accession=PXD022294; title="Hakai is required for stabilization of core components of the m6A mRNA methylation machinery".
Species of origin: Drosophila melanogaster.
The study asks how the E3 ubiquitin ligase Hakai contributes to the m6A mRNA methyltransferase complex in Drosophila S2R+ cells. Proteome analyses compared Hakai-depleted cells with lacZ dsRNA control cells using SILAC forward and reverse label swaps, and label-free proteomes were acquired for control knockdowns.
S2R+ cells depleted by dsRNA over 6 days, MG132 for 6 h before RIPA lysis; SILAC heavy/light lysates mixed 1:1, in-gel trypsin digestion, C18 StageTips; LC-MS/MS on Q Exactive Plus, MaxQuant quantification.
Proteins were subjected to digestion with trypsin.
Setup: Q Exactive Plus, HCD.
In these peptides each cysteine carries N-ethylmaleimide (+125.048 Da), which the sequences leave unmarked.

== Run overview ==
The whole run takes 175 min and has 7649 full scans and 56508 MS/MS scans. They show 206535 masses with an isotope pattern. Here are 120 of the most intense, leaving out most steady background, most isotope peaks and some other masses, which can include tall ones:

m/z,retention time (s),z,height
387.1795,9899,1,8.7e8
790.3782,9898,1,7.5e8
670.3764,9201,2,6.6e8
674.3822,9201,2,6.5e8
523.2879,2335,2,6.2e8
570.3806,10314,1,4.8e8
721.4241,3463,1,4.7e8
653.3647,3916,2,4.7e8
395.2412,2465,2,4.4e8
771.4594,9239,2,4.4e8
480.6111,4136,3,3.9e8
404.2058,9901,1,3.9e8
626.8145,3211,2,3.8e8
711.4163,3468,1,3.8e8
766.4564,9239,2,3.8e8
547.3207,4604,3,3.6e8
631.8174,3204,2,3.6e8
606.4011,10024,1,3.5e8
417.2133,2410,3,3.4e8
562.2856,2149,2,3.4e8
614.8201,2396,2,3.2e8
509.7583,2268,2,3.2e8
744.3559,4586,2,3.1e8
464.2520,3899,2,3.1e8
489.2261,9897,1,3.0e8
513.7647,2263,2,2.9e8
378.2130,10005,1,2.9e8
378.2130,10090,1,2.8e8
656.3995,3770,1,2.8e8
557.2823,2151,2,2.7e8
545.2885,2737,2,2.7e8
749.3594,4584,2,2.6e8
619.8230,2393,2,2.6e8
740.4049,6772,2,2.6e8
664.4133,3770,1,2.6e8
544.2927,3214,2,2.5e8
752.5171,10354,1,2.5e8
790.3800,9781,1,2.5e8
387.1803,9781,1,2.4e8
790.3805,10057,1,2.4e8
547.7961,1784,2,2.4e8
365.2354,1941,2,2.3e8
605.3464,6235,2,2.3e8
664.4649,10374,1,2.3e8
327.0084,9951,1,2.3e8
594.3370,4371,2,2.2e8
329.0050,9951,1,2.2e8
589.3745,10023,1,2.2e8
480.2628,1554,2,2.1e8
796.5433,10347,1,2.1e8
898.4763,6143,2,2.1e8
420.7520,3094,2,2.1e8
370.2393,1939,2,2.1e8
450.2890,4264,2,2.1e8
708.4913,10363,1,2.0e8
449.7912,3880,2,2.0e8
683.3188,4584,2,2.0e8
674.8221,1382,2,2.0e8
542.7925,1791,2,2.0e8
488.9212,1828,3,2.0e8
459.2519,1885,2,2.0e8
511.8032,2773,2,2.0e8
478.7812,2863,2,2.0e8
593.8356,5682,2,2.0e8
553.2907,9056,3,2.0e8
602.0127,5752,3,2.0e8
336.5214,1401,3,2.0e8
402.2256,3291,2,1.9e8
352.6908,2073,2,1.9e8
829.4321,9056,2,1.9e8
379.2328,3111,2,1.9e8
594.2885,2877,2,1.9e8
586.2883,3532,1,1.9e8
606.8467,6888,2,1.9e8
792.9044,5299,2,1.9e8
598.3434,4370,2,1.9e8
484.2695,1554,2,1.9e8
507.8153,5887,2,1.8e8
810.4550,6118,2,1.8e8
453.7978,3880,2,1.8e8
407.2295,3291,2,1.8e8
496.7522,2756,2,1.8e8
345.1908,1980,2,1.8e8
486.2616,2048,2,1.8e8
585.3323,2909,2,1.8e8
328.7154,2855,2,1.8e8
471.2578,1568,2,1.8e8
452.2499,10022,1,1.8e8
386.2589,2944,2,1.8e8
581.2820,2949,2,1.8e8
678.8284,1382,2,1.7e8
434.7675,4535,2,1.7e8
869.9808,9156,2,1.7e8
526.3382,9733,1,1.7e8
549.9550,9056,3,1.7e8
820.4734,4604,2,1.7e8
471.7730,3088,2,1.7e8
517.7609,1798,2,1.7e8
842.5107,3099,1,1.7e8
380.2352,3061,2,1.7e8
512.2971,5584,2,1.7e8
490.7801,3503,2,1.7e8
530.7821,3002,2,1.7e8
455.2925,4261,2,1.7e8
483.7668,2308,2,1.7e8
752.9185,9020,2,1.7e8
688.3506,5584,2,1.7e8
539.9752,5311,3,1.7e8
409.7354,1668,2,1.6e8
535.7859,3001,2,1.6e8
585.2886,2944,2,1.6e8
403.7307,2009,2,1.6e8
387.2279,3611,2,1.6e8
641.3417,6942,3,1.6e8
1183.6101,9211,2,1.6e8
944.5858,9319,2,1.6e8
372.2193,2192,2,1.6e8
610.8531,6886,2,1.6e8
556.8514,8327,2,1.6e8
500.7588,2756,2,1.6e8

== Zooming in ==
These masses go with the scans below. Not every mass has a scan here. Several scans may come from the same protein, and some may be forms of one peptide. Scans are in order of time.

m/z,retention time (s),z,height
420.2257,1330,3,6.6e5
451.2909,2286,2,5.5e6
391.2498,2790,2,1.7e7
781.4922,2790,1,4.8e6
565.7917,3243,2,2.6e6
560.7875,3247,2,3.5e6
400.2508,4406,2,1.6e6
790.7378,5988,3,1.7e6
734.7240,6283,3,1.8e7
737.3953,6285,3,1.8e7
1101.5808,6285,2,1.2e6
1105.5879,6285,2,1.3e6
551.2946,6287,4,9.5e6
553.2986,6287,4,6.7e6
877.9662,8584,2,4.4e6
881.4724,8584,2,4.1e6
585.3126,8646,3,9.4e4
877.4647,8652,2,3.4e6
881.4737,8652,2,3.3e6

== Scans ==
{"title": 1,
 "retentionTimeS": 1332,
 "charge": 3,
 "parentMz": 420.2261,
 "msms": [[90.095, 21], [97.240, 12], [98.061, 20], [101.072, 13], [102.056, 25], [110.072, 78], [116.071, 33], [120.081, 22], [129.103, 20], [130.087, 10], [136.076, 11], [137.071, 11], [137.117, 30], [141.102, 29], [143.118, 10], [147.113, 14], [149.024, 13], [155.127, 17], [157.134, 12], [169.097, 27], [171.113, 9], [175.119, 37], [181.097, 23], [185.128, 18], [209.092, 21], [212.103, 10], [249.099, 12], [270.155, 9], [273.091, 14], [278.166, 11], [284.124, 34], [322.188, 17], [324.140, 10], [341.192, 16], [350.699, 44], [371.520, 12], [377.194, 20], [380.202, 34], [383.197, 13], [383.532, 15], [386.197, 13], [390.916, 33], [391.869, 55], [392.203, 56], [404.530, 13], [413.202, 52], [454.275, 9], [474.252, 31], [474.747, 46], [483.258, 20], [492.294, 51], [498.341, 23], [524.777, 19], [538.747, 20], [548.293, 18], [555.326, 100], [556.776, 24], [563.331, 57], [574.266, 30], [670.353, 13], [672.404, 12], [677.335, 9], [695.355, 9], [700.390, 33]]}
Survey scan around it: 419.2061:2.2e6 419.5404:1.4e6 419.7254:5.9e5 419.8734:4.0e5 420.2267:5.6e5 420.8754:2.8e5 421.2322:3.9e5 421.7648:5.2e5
Best candidate: K(+8)GDAPAEQIADK(+8)
Estimated confidence: fairly high, 85%
Peak assignments:
101.07  imm(Q)
102.06  imm(E)
137.12  y_1-18
155.13  y_1
270.16  y_2
341.19  y_3
380.20  b_4
383.20  y_7-17^2
454.28  y_4
548.29  b_6
677.34  b_7

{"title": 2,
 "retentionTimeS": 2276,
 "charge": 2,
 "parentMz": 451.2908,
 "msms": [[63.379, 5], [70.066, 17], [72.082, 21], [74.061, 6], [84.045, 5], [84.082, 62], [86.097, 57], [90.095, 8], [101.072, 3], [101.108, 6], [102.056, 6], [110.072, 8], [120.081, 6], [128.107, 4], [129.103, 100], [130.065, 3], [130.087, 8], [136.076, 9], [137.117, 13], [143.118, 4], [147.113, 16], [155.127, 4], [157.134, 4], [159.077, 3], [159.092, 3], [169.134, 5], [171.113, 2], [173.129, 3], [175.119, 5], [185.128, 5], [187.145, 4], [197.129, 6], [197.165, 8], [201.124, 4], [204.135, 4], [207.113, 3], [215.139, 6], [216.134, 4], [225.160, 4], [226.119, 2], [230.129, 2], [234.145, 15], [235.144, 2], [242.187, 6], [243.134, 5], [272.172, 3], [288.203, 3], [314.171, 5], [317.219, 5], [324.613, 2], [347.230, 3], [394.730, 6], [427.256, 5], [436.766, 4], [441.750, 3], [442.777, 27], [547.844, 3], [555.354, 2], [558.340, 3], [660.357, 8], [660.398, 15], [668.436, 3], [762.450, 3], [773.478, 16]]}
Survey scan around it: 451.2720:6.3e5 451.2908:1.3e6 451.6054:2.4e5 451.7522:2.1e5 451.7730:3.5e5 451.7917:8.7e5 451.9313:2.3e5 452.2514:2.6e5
Best candidate: KLAELISK
Estimated confidence: high, 98%
Peak assignments:
84.05  imm(E-18)
84.08  imm(K-17)
86.10  imm(L/I)
101.11  a_1
102.06  imm(E)
129.10  y_1-18
130.09  y_1-17
147.11  y_1
216.13  y_2-18
225.16  b_2-17
234.15  y_2
242.19  b_2
314.17  internal-LAE
347.23  y_3
427.26  internal-LAEL
442.78  p-17^2
555.35  b_5
660.40  y_6
668.44  b_6
773.48  y_7

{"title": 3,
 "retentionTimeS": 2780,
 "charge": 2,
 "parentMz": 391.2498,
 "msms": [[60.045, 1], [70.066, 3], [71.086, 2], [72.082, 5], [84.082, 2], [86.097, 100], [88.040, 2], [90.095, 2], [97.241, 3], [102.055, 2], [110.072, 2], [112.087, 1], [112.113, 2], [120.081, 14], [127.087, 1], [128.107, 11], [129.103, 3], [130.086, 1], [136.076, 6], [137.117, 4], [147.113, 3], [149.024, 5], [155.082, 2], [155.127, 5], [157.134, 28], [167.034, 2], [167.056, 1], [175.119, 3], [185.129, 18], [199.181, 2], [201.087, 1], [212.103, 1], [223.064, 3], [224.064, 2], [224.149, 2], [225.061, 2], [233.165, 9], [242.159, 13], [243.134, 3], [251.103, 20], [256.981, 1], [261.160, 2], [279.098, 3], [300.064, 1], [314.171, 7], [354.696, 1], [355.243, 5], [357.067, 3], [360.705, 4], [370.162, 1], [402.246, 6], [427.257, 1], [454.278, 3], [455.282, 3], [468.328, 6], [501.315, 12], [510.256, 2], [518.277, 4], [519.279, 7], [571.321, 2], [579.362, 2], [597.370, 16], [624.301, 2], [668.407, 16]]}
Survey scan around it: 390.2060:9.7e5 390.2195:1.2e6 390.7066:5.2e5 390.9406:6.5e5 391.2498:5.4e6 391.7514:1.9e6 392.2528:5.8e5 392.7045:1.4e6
Best candidate: LAELISK(+8)
Estimated confidence: high, 99%
Peak assignments:
60.05  imm(S)
86.10  imm(L/I)
102.06  imm(E)
137.12  y_1-18
155.13  y_1
157.13  a_2
185.13  b_2
201.09  internal-AE
224.15  y_2-18
242.16  y_2
243.13  internal-EL
314.17  b_3
355.24  y_3
427.26  b_4
468.33  y_4
579.36  y_5-18
597.37  y_5
668.41  y_6

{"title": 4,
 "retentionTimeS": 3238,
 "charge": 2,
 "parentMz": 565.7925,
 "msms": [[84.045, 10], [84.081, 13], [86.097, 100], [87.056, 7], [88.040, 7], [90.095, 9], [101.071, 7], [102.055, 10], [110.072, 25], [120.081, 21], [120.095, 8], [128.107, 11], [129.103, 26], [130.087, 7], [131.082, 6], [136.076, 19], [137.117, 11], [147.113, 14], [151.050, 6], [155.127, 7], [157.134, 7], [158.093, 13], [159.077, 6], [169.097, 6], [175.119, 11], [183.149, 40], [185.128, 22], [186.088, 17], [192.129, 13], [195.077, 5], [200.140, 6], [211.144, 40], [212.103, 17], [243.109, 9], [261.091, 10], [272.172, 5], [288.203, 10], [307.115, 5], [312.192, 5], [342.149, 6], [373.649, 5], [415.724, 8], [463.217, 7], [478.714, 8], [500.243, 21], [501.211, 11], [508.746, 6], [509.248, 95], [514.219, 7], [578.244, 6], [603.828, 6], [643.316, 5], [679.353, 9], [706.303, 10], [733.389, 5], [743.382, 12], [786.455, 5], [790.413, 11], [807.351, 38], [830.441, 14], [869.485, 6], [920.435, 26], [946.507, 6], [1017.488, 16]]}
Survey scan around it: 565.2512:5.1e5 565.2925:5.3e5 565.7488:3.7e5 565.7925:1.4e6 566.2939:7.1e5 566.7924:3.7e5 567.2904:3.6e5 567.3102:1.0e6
Best candidate: IPLTQDYDR(+10)
Estimated confidence: high, 99%
Peak assignments:
84.05  imm(Q-17)
86.10  imm(L/I)
88.04  imm(D)
101.07  imm(Q)
136.08  imm(Y)
183.15  a_2
185.13  y_1
211.14  b_2
312.19  internal-PLT
463.22  y_3
500.24  y_8-18^2
509.25  y_8^2
578.24  y_4
706.30  y_5
807.35  y_6
920.44  y_7
1017.49  y_8

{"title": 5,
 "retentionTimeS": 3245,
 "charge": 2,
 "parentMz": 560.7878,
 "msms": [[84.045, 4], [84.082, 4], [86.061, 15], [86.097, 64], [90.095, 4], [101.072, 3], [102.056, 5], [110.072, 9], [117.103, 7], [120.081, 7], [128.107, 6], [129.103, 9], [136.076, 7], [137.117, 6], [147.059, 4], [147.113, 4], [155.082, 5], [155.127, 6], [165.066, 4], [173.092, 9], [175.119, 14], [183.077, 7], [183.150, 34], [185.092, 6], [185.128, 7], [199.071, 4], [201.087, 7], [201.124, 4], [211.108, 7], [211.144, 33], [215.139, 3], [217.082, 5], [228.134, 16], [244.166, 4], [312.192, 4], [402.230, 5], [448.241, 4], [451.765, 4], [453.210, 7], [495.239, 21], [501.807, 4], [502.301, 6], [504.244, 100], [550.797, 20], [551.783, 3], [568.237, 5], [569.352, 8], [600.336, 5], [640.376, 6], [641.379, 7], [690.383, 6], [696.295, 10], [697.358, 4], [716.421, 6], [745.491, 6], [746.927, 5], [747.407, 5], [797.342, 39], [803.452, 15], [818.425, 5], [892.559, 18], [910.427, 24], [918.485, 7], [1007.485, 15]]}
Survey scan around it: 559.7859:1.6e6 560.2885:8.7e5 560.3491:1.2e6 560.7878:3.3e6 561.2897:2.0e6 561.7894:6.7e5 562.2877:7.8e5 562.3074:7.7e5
Compared with scan 4, the neutral mass is about 10.01 Da lighter. Shared peaks include that scan's b_2. Shifted by that mass: scan 4's y_1 to 175.12, y_3 to 453.21, y_4 to 568.24, y_5 to 696.30, y_6 to 797.34.
Best candidate: IPLTQDYDR
Estimated confidence: high, 99%
Peak assignments:
84.05  imm(Q-17)
86.10  imm(L/I)
101.07  imm(Q)
136.08  imm(Y)
175.12  y_1
183.15  a_2
211.14  b_2
215.14  internal-LT
312.19  internal-PLT
453.21  y_3
495.24  y_8-18^2
504.24  y_8^2
551.78  p-18^2
568.24  y_4
696.30  y_5
797.34  y_6
910.43  y_7
1007.49  y_8

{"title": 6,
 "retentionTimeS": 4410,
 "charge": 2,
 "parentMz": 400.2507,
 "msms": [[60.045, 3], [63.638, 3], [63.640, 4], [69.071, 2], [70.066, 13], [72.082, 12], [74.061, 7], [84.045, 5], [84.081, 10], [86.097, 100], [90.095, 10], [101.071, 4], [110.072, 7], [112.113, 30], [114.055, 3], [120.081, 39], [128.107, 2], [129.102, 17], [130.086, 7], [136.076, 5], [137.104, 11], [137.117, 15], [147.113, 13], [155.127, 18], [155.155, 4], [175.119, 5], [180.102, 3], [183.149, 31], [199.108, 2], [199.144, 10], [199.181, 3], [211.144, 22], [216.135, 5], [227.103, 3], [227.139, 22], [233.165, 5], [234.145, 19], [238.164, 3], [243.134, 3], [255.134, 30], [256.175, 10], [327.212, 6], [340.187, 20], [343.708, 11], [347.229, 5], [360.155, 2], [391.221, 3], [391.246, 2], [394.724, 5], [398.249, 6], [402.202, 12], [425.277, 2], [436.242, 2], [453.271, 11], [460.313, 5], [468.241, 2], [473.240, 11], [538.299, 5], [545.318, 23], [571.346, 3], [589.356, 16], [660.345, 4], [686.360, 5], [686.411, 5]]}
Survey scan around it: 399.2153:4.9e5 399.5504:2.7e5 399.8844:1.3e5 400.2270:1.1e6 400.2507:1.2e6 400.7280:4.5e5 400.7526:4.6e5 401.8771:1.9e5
Best candidate: unassigned

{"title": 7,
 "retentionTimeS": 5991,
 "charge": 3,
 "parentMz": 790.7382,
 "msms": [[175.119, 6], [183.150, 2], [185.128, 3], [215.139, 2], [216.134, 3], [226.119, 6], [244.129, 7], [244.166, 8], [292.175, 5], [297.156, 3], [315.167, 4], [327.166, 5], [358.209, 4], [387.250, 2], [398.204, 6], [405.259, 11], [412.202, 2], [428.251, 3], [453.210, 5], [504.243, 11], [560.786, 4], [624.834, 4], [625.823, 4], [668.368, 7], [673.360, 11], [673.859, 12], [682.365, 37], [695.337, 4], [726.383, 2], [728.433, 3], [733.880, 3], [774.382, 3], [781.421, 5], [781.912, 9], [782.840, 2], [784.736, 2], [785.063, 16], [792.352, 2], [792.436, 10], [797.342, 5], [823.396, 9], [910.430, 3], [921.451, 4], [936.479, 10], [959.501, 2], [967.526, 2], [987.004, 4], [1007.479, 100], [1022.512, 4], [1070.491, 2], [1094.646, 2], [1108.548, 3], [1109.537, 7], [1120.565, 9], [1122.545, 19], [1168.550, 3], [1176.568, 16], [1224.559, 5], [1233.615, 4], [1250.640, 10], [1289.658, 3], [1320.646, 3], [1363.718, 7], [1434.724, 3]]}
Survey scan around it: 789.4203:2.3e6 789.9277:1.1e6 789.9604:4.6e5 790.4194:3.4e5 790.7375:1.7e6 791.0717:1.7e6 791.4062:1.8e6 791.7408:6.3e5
Compared with scan 5, the neutral mass is about 1249.63 Da heavier. Recurring here: that scan's y_1, y_3, y_6, y_7, y_8 and y_8^2.
Best candidate: (+26)-KGDAPAEQIADKIPLTQDYDR
Estimated confidence: fairly high, 85%
Peak assignments:
175.12  y_1
185.13  internal-IA
215.14  internal-LT
216.13  internal-DK-28
244.13  internal-DK
315.17  internal-ADK
327.17  b_3
398.20  b_4
412.20  b_8^2
428.25  internal-IADK
453.21  y_3
504.24  y_8^2
560.79  y_9^2
624.83  y_10^2
625.82  b_12^2
673.36  b_13-18^2
673.86  b_13-17^2
682.37  b_13^2
695.34  b_7
784.74  p-18^3
785.06  p-17^3
797.34  y_6
823.40  b_8
910.43  y_7
936.48  b_9
959.50  b_18^2
987.00  y_17^2
1007.48  y_8
1108.55  y_20^2
1120.57  y_9
1122.55  b_11
1233.62  b_12-17
1250.64  b_12
1363.72  b_13
1434.72  y_12

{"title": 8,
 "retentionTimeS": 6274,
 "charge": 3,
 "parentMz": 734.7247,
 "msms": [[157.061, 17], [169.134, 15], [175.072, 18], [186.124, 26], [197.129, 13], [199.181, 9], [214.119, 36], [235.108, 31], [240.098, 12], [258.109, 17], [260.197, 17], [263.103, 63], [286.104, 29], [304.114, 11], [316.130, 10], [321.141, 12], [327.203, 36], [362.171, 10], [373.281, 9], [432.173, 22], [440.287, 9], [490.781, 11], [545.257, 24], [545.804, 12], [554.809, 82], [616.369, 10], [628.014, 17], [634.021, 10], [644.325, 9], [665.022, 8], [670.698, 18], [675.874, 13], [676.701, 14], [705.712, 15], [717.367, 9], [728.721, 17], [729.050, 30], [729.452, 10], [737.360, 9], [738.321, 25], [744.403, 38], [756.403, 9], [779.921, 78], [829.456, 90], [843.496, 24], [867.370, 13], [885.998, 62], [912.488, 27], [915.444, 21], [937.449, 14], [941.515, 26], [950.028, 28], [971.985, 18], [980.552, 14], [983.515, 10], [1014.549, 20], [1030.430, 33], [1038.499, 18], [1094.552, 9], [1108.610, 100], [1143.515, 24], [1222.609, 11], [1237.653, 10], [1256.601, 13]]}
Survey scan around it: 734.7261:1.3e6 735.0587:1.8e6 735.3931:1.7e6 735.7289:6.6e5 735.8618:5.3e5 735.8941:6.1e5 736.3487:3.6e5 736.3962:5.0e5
Best candidate: SSEQLVAHLEQHNINELLK
Estimated confidence: high, 99%
Peak assignments:
157.06  b_2-18
175.07  b_2
240.10  internal-EQ-18
258.11  internal-EQ
260.20  y_2
286.10  b_3-18
304.11  b_3
373.28  y_3
432.17  b_4
490.78  y_8^2
545.26  b_5
545.80  y_9-18^2
554.81  y_9^2
616.37  y_5
644.33  b_6
675.87  y_11^2
676.70  y_17^3
705.71  y_18^3
728.72  p-18^3
729.05  p-17^3
729.45  y_6
737.36  b_13^2
744.40  y_12^2
779.92  y_13^2
829.46  y_14^2
843.50  y_7
886.00  y_15^2
915.44  b_16^2
941.52  y_16-17^2
950.03  y_16^2
971.99  b_17^2
980.55  y_8
1014.55  y_17^2
1094.55  b_10
1108.61  y_9
1222.61  b_11
1237.65  y_10

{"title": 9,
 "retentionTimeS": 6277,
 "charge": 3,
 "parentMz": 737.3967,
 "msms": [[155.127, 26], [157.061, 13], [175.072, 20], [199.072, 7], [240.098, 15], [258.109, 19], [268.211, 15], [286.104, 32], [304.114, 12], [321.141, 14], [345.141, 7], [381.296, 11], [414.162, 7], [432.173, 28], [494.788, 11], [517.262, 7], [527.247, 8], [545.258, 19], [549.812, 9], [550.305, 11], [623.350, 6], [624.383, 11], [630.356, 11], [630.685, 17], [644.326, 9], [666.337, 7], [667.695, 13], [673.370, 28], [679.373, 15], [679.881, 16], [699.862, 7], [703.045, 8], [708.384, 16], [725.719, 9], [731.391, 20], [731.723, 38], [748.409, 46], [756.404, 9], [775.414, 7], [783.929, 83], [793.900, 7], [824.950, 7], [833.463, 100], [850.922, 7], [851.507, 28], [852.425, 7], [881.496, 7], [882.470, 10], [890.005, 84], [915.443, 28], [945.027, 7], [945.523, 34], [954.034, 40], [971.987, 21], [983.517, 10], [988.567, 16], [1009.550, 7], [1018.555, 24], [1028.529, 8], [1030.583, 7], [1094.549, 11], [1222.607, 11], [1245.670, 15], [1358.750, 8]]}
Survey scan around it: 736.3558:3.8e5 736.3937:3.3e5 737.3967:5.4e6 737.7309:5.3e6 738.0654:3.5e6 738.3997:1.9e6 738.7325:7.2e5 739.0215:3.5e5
Relative to scan 8, the neutral mass is about 8.02 Da heavier. The peaks in common include that scan's b_3, b_4, b_5, b_6, b_10, b_11, b_16^2 and b_17^2. Shifted by that mass: that scan's y_2 to 268.21, y_3 to 381.30, y_5 to 624.38, y_7 to 851.51, y_8 to 988.57.
Best candidate: SSEQLVAHLEQHNINELLK(+8)
Estimated confidence: high, 99%
Peak assignments:
155.13  y_1
157.06  b_2-18
175.07  b_2
240.10  internal-EQ-18
258.11  internal-EQ
268.21  y_2
286.10  b_3-18
304.11  b_3
345.14  internal-SEQ
381.30  y_3
414.16  b_4-18
432.17  b_4
494.79  y_8^2
517.26  a_5
527.25  b_5-18
545.26  b_5
549.81  y_9-18^2
550.31  y_9-17^2
624.38  y_5
644.33  b_6
679.37  y_17^3
679.88  y_11^2
708.38  y_18^3
731.39  p-18^3
731.72  p-17^3
748.41  y_12^2
775.41  y_13-17^2
783.93  y_13^2
793.90  b_14^2
824.95  y_14-17^2
833.46  y_14^2
850.92  b_15^2
851.51  y_7
852.43  b_8
881.50  y_15-17^2
890.01  y_15^2
915.44  b_16^2
945.03  y_16-18^2
945.52  y_16-17^2
954.03  y_16^2
971.99  b_17^2
988.57  y_8
1009.55  y_17-18^2
1018.56  y_17^2
1028.53  b_18^2
1094.55  b_10
1222.61  b_11
1245.67  y_10
1358.75  y_11

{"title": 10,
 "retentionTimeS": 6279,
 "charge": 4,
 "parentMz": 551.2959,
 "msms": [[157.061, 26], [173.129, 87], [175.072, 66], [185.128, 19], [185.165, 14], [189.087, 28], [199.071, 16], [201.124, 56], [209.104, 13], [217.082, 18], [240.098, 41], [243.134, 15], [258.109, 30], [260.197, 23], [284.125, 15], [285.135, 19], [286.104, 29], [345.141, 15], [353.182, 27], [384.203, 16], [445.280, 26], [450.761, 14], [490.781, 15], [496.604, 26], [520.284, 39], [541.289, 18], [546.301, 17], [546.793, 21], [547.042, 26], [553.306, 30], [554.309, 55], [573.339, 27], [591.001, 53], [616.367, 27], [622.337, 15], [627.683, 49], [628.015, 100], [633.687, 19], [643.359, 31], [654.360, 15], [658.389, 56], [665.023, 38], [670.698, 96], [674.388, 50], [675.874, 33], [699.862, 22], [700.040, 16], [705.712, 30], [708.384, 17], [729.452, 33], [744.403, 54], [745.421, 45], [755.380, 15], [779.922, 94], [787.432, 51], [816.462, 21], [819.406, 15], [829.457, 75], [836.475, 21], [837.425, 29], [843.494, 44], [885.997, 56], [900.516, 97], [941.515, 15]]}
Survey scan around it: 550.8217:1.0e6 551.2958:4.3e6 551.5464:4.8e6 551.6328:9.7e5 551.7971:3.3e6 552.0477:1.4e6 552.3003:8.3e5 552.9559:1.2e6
The same neutral mass as scan 8, in a different charge state and at about the same time. The peaks in common include scan 8's y_7, y_8^2, y_11^2, y_12^2, y_13^2, y_14^2, y_15^2 and y_18^3.
Best candidate: SSEQLVAHLEQHNINELLK
Estimated confidence: high, 99%
Peak assignments:
157.06  b_2-18
175.07  b_2
260.20  y_2
286.10  b_3-18
345.14  internal-SEQ
490.78  y_8^2
496.60  y_12^3
520.28  y_13^3
546.30  y_9-17^2
546.79  p-18^4
547.04  p-17^4
553.31  y_14^3
591.00  y_15^3
616.37  y_5
633.69  y_16^3
675.87  y_11^2
705.71  y_18^3
729.45  y_6
744.40  y_12^2
779.92  y_13^2
829.46  y_14^2
843.49  y_7
886.00  y_15^2
941.52  y_16-17^2

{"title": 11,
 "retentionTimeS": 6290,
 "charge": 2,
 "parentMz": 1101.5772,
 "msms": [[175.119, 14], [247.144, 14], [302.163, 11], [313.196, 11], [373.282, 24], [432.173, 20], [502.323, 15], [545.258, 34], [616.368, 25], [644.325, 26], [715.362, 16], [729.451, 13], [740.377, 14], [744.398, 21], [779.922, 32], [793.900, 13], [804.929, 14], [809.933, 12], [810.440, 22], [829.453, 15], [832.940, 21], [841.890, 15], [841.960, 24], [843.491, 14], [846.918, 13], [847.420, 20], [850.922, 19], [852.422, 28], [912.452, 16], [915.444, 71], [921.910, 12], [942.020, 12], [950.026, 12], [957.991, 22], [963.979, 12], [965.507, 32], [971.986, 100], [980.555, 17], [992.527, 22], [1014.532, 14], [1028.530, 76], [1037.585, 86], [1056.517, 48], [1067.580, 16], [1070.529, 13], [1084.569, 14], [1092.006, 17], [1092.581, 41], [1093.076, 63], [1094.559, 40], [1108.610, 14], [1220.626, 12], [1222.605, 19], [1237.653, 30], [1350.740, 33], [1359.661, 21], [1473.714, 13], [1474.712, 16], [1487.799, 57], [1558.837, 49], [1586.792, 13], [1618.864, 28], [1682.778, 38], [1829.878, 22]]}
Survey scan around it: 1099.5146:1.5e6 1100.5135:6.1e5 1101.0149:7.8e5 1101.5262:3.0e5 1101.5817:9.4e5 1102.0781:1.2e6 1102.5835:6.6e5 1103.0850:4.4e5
The same neutral mass as scan 8, at another charge and at about the same time. Shared peaks include scan 8's y_7, y_8, y_9, y_10, y_12^2, y_13^2, y_14^2 and y_16^2.
Best candidate: SSEQLVAHLEQHNINELLK
Estimated confidence: high, 99%
Peak assignments:
373.28  y_3
432.17  b_4
502.32  y_4
545.26  b_5
616.37  y_5
644.33  b_6
715.36  b_7
729.45  y_6
744.40  y_12^2
779.92  y_13^2
793.90  b_14^2
829.45  y_14^2
843.49  y_7
850.92  b_15^2
852.42  b_8
915.44  b_16^2
950.03  y_16^2
965.51  b_9
971.99  b_17^2
980.56  y_8
1028.53  b_18^2
1092.58  p-18^2
1093.08  p-17^2
1108.61  y_9
1220.63  y_10-17
1222.61  b_11
1237.65  y_10
1350.74  y_11
1359.66  b_12
1473.71  b_13
1474.71  b_13 isotope
1487.80  y_12
1558.84  y_13
1586.79  b_14
1829.88  b_16

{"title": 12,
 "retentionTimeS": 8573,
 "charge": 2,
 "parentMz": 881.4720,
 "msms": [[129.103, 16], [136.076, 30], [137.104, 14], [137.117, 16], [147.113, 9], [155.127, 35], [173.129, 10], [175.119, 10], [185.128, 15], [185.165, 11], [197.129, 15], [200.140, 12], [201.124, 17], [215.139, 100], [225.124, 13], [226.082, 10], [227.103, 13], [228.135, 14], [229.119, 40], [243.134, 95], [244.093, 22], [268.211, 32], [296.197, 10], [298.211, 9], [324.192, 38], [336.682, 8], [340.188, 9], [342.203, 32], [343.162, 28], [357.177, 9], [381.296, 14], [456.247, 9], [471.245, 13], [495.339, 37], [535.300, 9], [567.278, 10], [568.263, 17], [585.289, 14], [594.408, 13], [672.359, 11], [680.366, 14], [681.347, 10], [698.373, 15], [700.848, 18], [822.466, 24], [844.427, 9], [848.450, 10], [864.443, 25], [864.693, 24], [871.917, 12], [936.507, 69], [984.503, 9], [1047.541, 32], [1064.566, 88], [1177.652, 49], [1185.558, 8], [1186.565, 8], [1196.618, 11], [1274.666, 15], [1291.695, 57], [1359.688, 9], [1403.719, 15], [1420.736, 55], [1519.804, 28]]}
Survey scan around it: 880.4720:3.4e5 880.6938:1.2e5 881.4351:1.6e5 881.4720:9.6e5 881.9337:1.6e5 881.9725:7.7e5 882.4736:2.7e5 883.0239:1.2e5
Best candidate: EIVENLQNCVNLLK(+8)
Estimated confidence: high, 99%
Peak assignments:
137.12  y_1-18
155.13  y_1
200.14  internal-NL-28
201.12  internal-VE-28
215.14  a_2
225.12  b_2-18
226.08  internal-EN-18
228.14  internal-NL
229.12  internal-VE
243.13  b_2
244.09  internal-EN
268.21  y_2
324.19  b_3-18
342.20  b_3
343.16  internal-VEN
357.18  internal-ENL
381.30  y_3
456.25  internal-IVEN
471.25  b_4
495.34  y_4
567.28  b_5-18
568.26  b_5-17
585.29  b_5
594.41  y_5
680.37  b_6-18
681.35  b_6-17
698.37  b_6
822.47  y_6
936.51  y_7
1047.54  y_8-17
1064.57  y_8
1177.65  y_9
1274.67  y_10-17
1291.70  y_10
1403.72  y_11-17
1420.74  y_11
1519.80  y_12

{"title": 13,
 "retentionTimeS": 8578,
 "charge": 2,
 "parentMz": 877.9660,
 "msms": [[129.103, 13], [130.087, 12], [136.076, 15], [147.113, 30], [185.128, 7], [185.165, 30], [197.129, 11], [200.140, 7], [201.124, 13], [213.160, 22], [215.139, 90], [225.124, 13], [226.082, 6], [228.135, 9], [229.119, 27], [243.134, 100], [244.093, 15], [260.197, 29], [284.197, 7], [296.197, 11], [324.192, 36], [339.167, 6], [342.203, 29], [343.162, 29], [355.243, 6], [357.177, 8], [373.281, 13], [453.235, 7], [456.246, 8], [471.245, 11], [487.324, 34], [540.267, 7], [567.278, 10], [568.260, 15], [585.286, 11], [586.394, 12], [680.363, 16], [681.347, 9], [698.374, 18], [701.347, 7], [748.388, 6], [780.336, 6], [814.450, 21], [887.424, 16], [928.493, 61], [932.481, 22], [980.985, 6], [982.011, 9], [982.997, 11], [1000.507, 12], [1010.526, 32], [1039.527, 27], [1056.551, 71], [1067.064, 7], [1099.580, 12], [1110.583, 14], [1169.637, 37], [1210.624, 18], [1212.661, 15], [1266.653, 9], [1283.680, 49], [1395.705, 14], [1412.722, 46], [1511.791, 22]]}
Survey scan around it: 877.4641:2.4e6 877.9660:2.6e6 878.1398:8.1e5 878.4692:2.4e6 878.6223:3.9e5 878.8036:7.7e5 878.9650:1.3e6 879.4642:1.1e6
Best candidate: EIVENLQNCVNLLK isolated at M+1
Estimated confidence: high, 99%
Peak assignments:
129.10  y_1-18
130.09  y_1-17
147.11  y_1
185.17  internal-IV-28
200.14  internal-NL-28
201.12  internal-VE-28
213.16  internal-IV
215.14  a_2
225.12  b_2-18
226.08  internal-EN-18
228.14  internal-NL
229.12  internal-VE
243.13  b_2
244.09  internal-EN
260.20  y_2
324.19  b_3-18
339.17  internal-ENL-18
342.20  b_3
343.16  internal-VEN
357.18  internal-ENL
373.28  y_3
453.24  b_4-18
456.25  internal-IVEN
471.25  b_4
487.32  y_4
567.28  b_5-18
568.26  b_5-17
585.29  b_5
586.39  y_5
680.36  b_6-18
681.35  b_6-17
698.37  b_6
814.45  y_6
928.49  y_7
1039.53  y_8-17
1056.55  y_8
1169.64  y_9
1266.65  y_10-17
1283.68  y_10
1395.71  y_11-17
1412.72  y_11
1511.79  y_12

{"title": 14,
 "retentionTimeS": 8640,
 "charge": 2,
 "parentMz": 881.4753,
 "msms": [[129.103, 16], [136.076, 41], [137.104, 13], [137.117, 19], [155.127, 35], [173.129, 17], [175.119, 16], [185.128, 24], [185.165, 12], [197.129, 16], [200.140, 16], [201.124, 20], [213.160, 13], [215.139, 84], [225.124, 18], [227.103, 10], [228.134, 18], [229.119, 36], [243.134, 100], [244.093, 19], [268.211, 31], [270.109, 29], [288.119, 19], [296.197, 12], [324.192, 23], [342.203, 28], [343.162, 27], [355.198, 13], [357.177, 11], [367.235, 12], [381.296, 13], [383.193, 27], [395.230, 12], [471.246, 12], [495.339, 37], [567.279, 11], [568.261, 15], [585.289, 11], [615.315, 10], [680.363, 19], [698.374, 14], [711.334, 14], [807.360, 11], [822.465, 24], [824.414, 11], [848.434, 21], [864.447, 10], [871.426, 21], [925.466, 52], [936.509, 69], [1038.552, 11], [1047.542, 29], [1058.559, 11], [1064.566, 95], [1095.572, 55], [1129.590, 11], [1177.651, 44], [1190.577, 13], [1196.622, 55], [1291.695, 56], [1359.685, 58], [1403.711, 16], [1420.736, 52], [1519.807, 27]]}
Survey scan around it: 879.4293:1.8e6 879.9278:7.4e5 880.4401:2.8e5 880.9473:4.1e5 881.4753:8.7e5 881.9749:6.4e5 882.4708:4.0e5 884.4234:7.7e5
The same precursor as scan 12. Recurring here: scan 12's y_4, y_6, y_7, y_8, y_9, y_10, y_11 and y_12.
Best candidate: EIVENLQNCVNLLK(+8)
Estimated confidence: high, 99%
Peak assignments:
137.12  y_1-18
155.13  y_1
185.17  internal-IV-28
200.14  internal-NL-28
201.12  internal-VE-28
213.16  internal-IV
215.14  a_2
225.12  b_2-18
228.13  internal-NL
229.12  internal-VE
243.13  b_2
244.09  internal-EN
268.21  y_2
324.19  b_3-18
342.20  b_3
343.16  internal-VEN
357.18  internal-ENL
381.30  y_3
471.25  b_4
495.34  y_4
567.28  b_5-18
568.26  b_5-17
585.29  b_5
680.36  b_6-18
698.37  b_6
822.47  y_6
936.51  y_7
1047.54  y_8-17
1064.57  y_8
1177.65  y_9
1291.70  y_10
1403.71  y_11-17
1420.74  y_11
1519.81  y_12

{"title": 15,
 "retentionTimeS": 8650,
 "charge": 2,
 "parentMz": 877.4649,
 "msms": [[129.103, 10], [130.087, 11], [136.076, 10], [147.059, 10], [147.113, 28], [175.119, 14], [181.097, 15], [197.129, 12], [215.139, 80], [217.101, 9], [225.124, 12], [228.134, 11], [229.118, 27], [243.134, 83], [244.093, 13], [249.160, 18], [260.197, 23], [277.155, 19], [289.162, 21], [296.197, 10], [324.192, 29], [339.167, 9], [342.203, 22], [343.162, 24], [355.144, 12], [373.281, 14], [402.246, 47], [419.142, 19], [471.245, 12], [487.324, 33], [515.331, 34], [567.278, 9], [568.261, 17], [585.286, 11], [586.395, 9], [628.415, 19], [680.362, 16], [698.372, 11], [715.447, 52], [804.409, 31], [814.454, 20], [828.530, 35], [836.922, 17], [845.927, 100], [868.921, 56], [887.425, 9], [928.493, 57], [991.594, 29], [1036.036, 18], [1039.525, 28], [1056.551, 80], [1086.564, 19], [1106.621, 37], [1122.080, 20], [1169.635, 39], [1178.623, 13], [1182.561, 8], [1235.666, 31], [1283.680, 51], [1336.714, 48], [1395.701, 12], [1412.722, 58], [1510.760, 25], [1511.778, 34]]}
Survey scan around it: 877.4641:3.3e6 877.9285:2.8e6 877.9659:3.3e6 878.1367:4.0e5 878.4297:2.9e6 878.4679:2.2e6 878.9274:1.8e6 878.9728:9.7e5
Relative to scan 12, the neutral mass is about 8.01 Da lighter. Recurring here: that scan's b_2, b_3, b_4, b_5 and b_6. Moved by the same mass: scan 12's y_1 to 147.11, y_2 to 260.20, y_3 to 373.28, y_4 to 487.32, y_5 to 586.40.
Best candidate: EIVENLQNCVNLLK
Estimated confidence: high, 99%
Peak assignments:
129.10  y_1-18
130.09  y_1-17
147.11  y_1
215.14  a_2
225.12  b_2-18
228.13  internal-NL
229.12  internal-VE
243.13  b_2
244.09  internal-EN
260.20  y_2
324.19  b_3-18
342.20  b_3
343.16  internal-VEN
373.28  y_3
471.25  b_4
487.32  y_4
567.28  b_5-18
568.26  b_5-17
585.29  b_5
586.40  y_5
680.36  b_6-18
698.37  b_6
814.45  y_6
928.49  y_7
1039.53  y_8-17
1056.55  y_8
1169.64  y_9
1283.68  y_10
1395.70  y_11-17
1412.72  y_11
1511.78  y_12

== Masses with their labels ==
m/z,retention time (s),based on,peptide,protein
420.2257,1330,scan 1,K(+8)GDAPAEQIADK(+8),vimar
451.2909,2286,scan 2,KLAELISK,vimar
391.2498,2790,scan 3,LAELISK(+8),vimar
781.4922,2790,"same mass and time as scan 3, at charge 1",LAELISK(+8),vimar
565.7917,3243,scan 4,IPLTQDYDR(+10),vimar
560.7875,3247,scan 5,IPLTQDYDR,vimar
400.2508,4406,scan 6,unknown,-
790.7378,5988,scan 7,(+26)-KGDAPAEQIADKIPLTQDYDR,vimar
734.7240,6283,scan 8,SSEQLVAHLEQHNINELLK,vimar
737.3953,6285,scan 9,SSEQLVAHLEQHNINELLK(+8),vimar
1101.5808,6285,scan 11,SSEQLVAHLEQHNINELLK,vimar
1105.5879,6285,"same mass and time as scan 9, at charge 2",SSEQLVAHLEQHNINELLK(+8),vimar
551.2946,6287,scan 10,SSEQLVAHLEQHNINELLK,vimar
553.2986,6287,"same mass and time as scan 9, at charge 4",SSEQLVAHLEQHNINELLK(+8),vimar
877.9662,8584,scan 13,EIVENLQNCVNLLK isolated at M+1,vimar
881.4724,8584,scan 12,EIVENLQNCVNLLK(+8),vimar
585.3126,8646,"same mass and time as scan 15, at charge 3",EIVENLQNCVNLLK,vimar
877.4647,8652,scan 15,EIVENLQNCVNLLK,vimar
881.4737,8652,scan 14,EIVENLQNCVNLLK(+8),vimar

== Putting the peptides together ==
- Scans 1, 2, 3, 4, 5, 7, 8, 9, 10, 11, 12, 13, 14 and 15: 7 peptides of GTPase-GDP dissociation stimulator vimar (vimar, A1Z6S7). These scans cover residues 490-510, 577-584 and 592-624 of its 635 residues.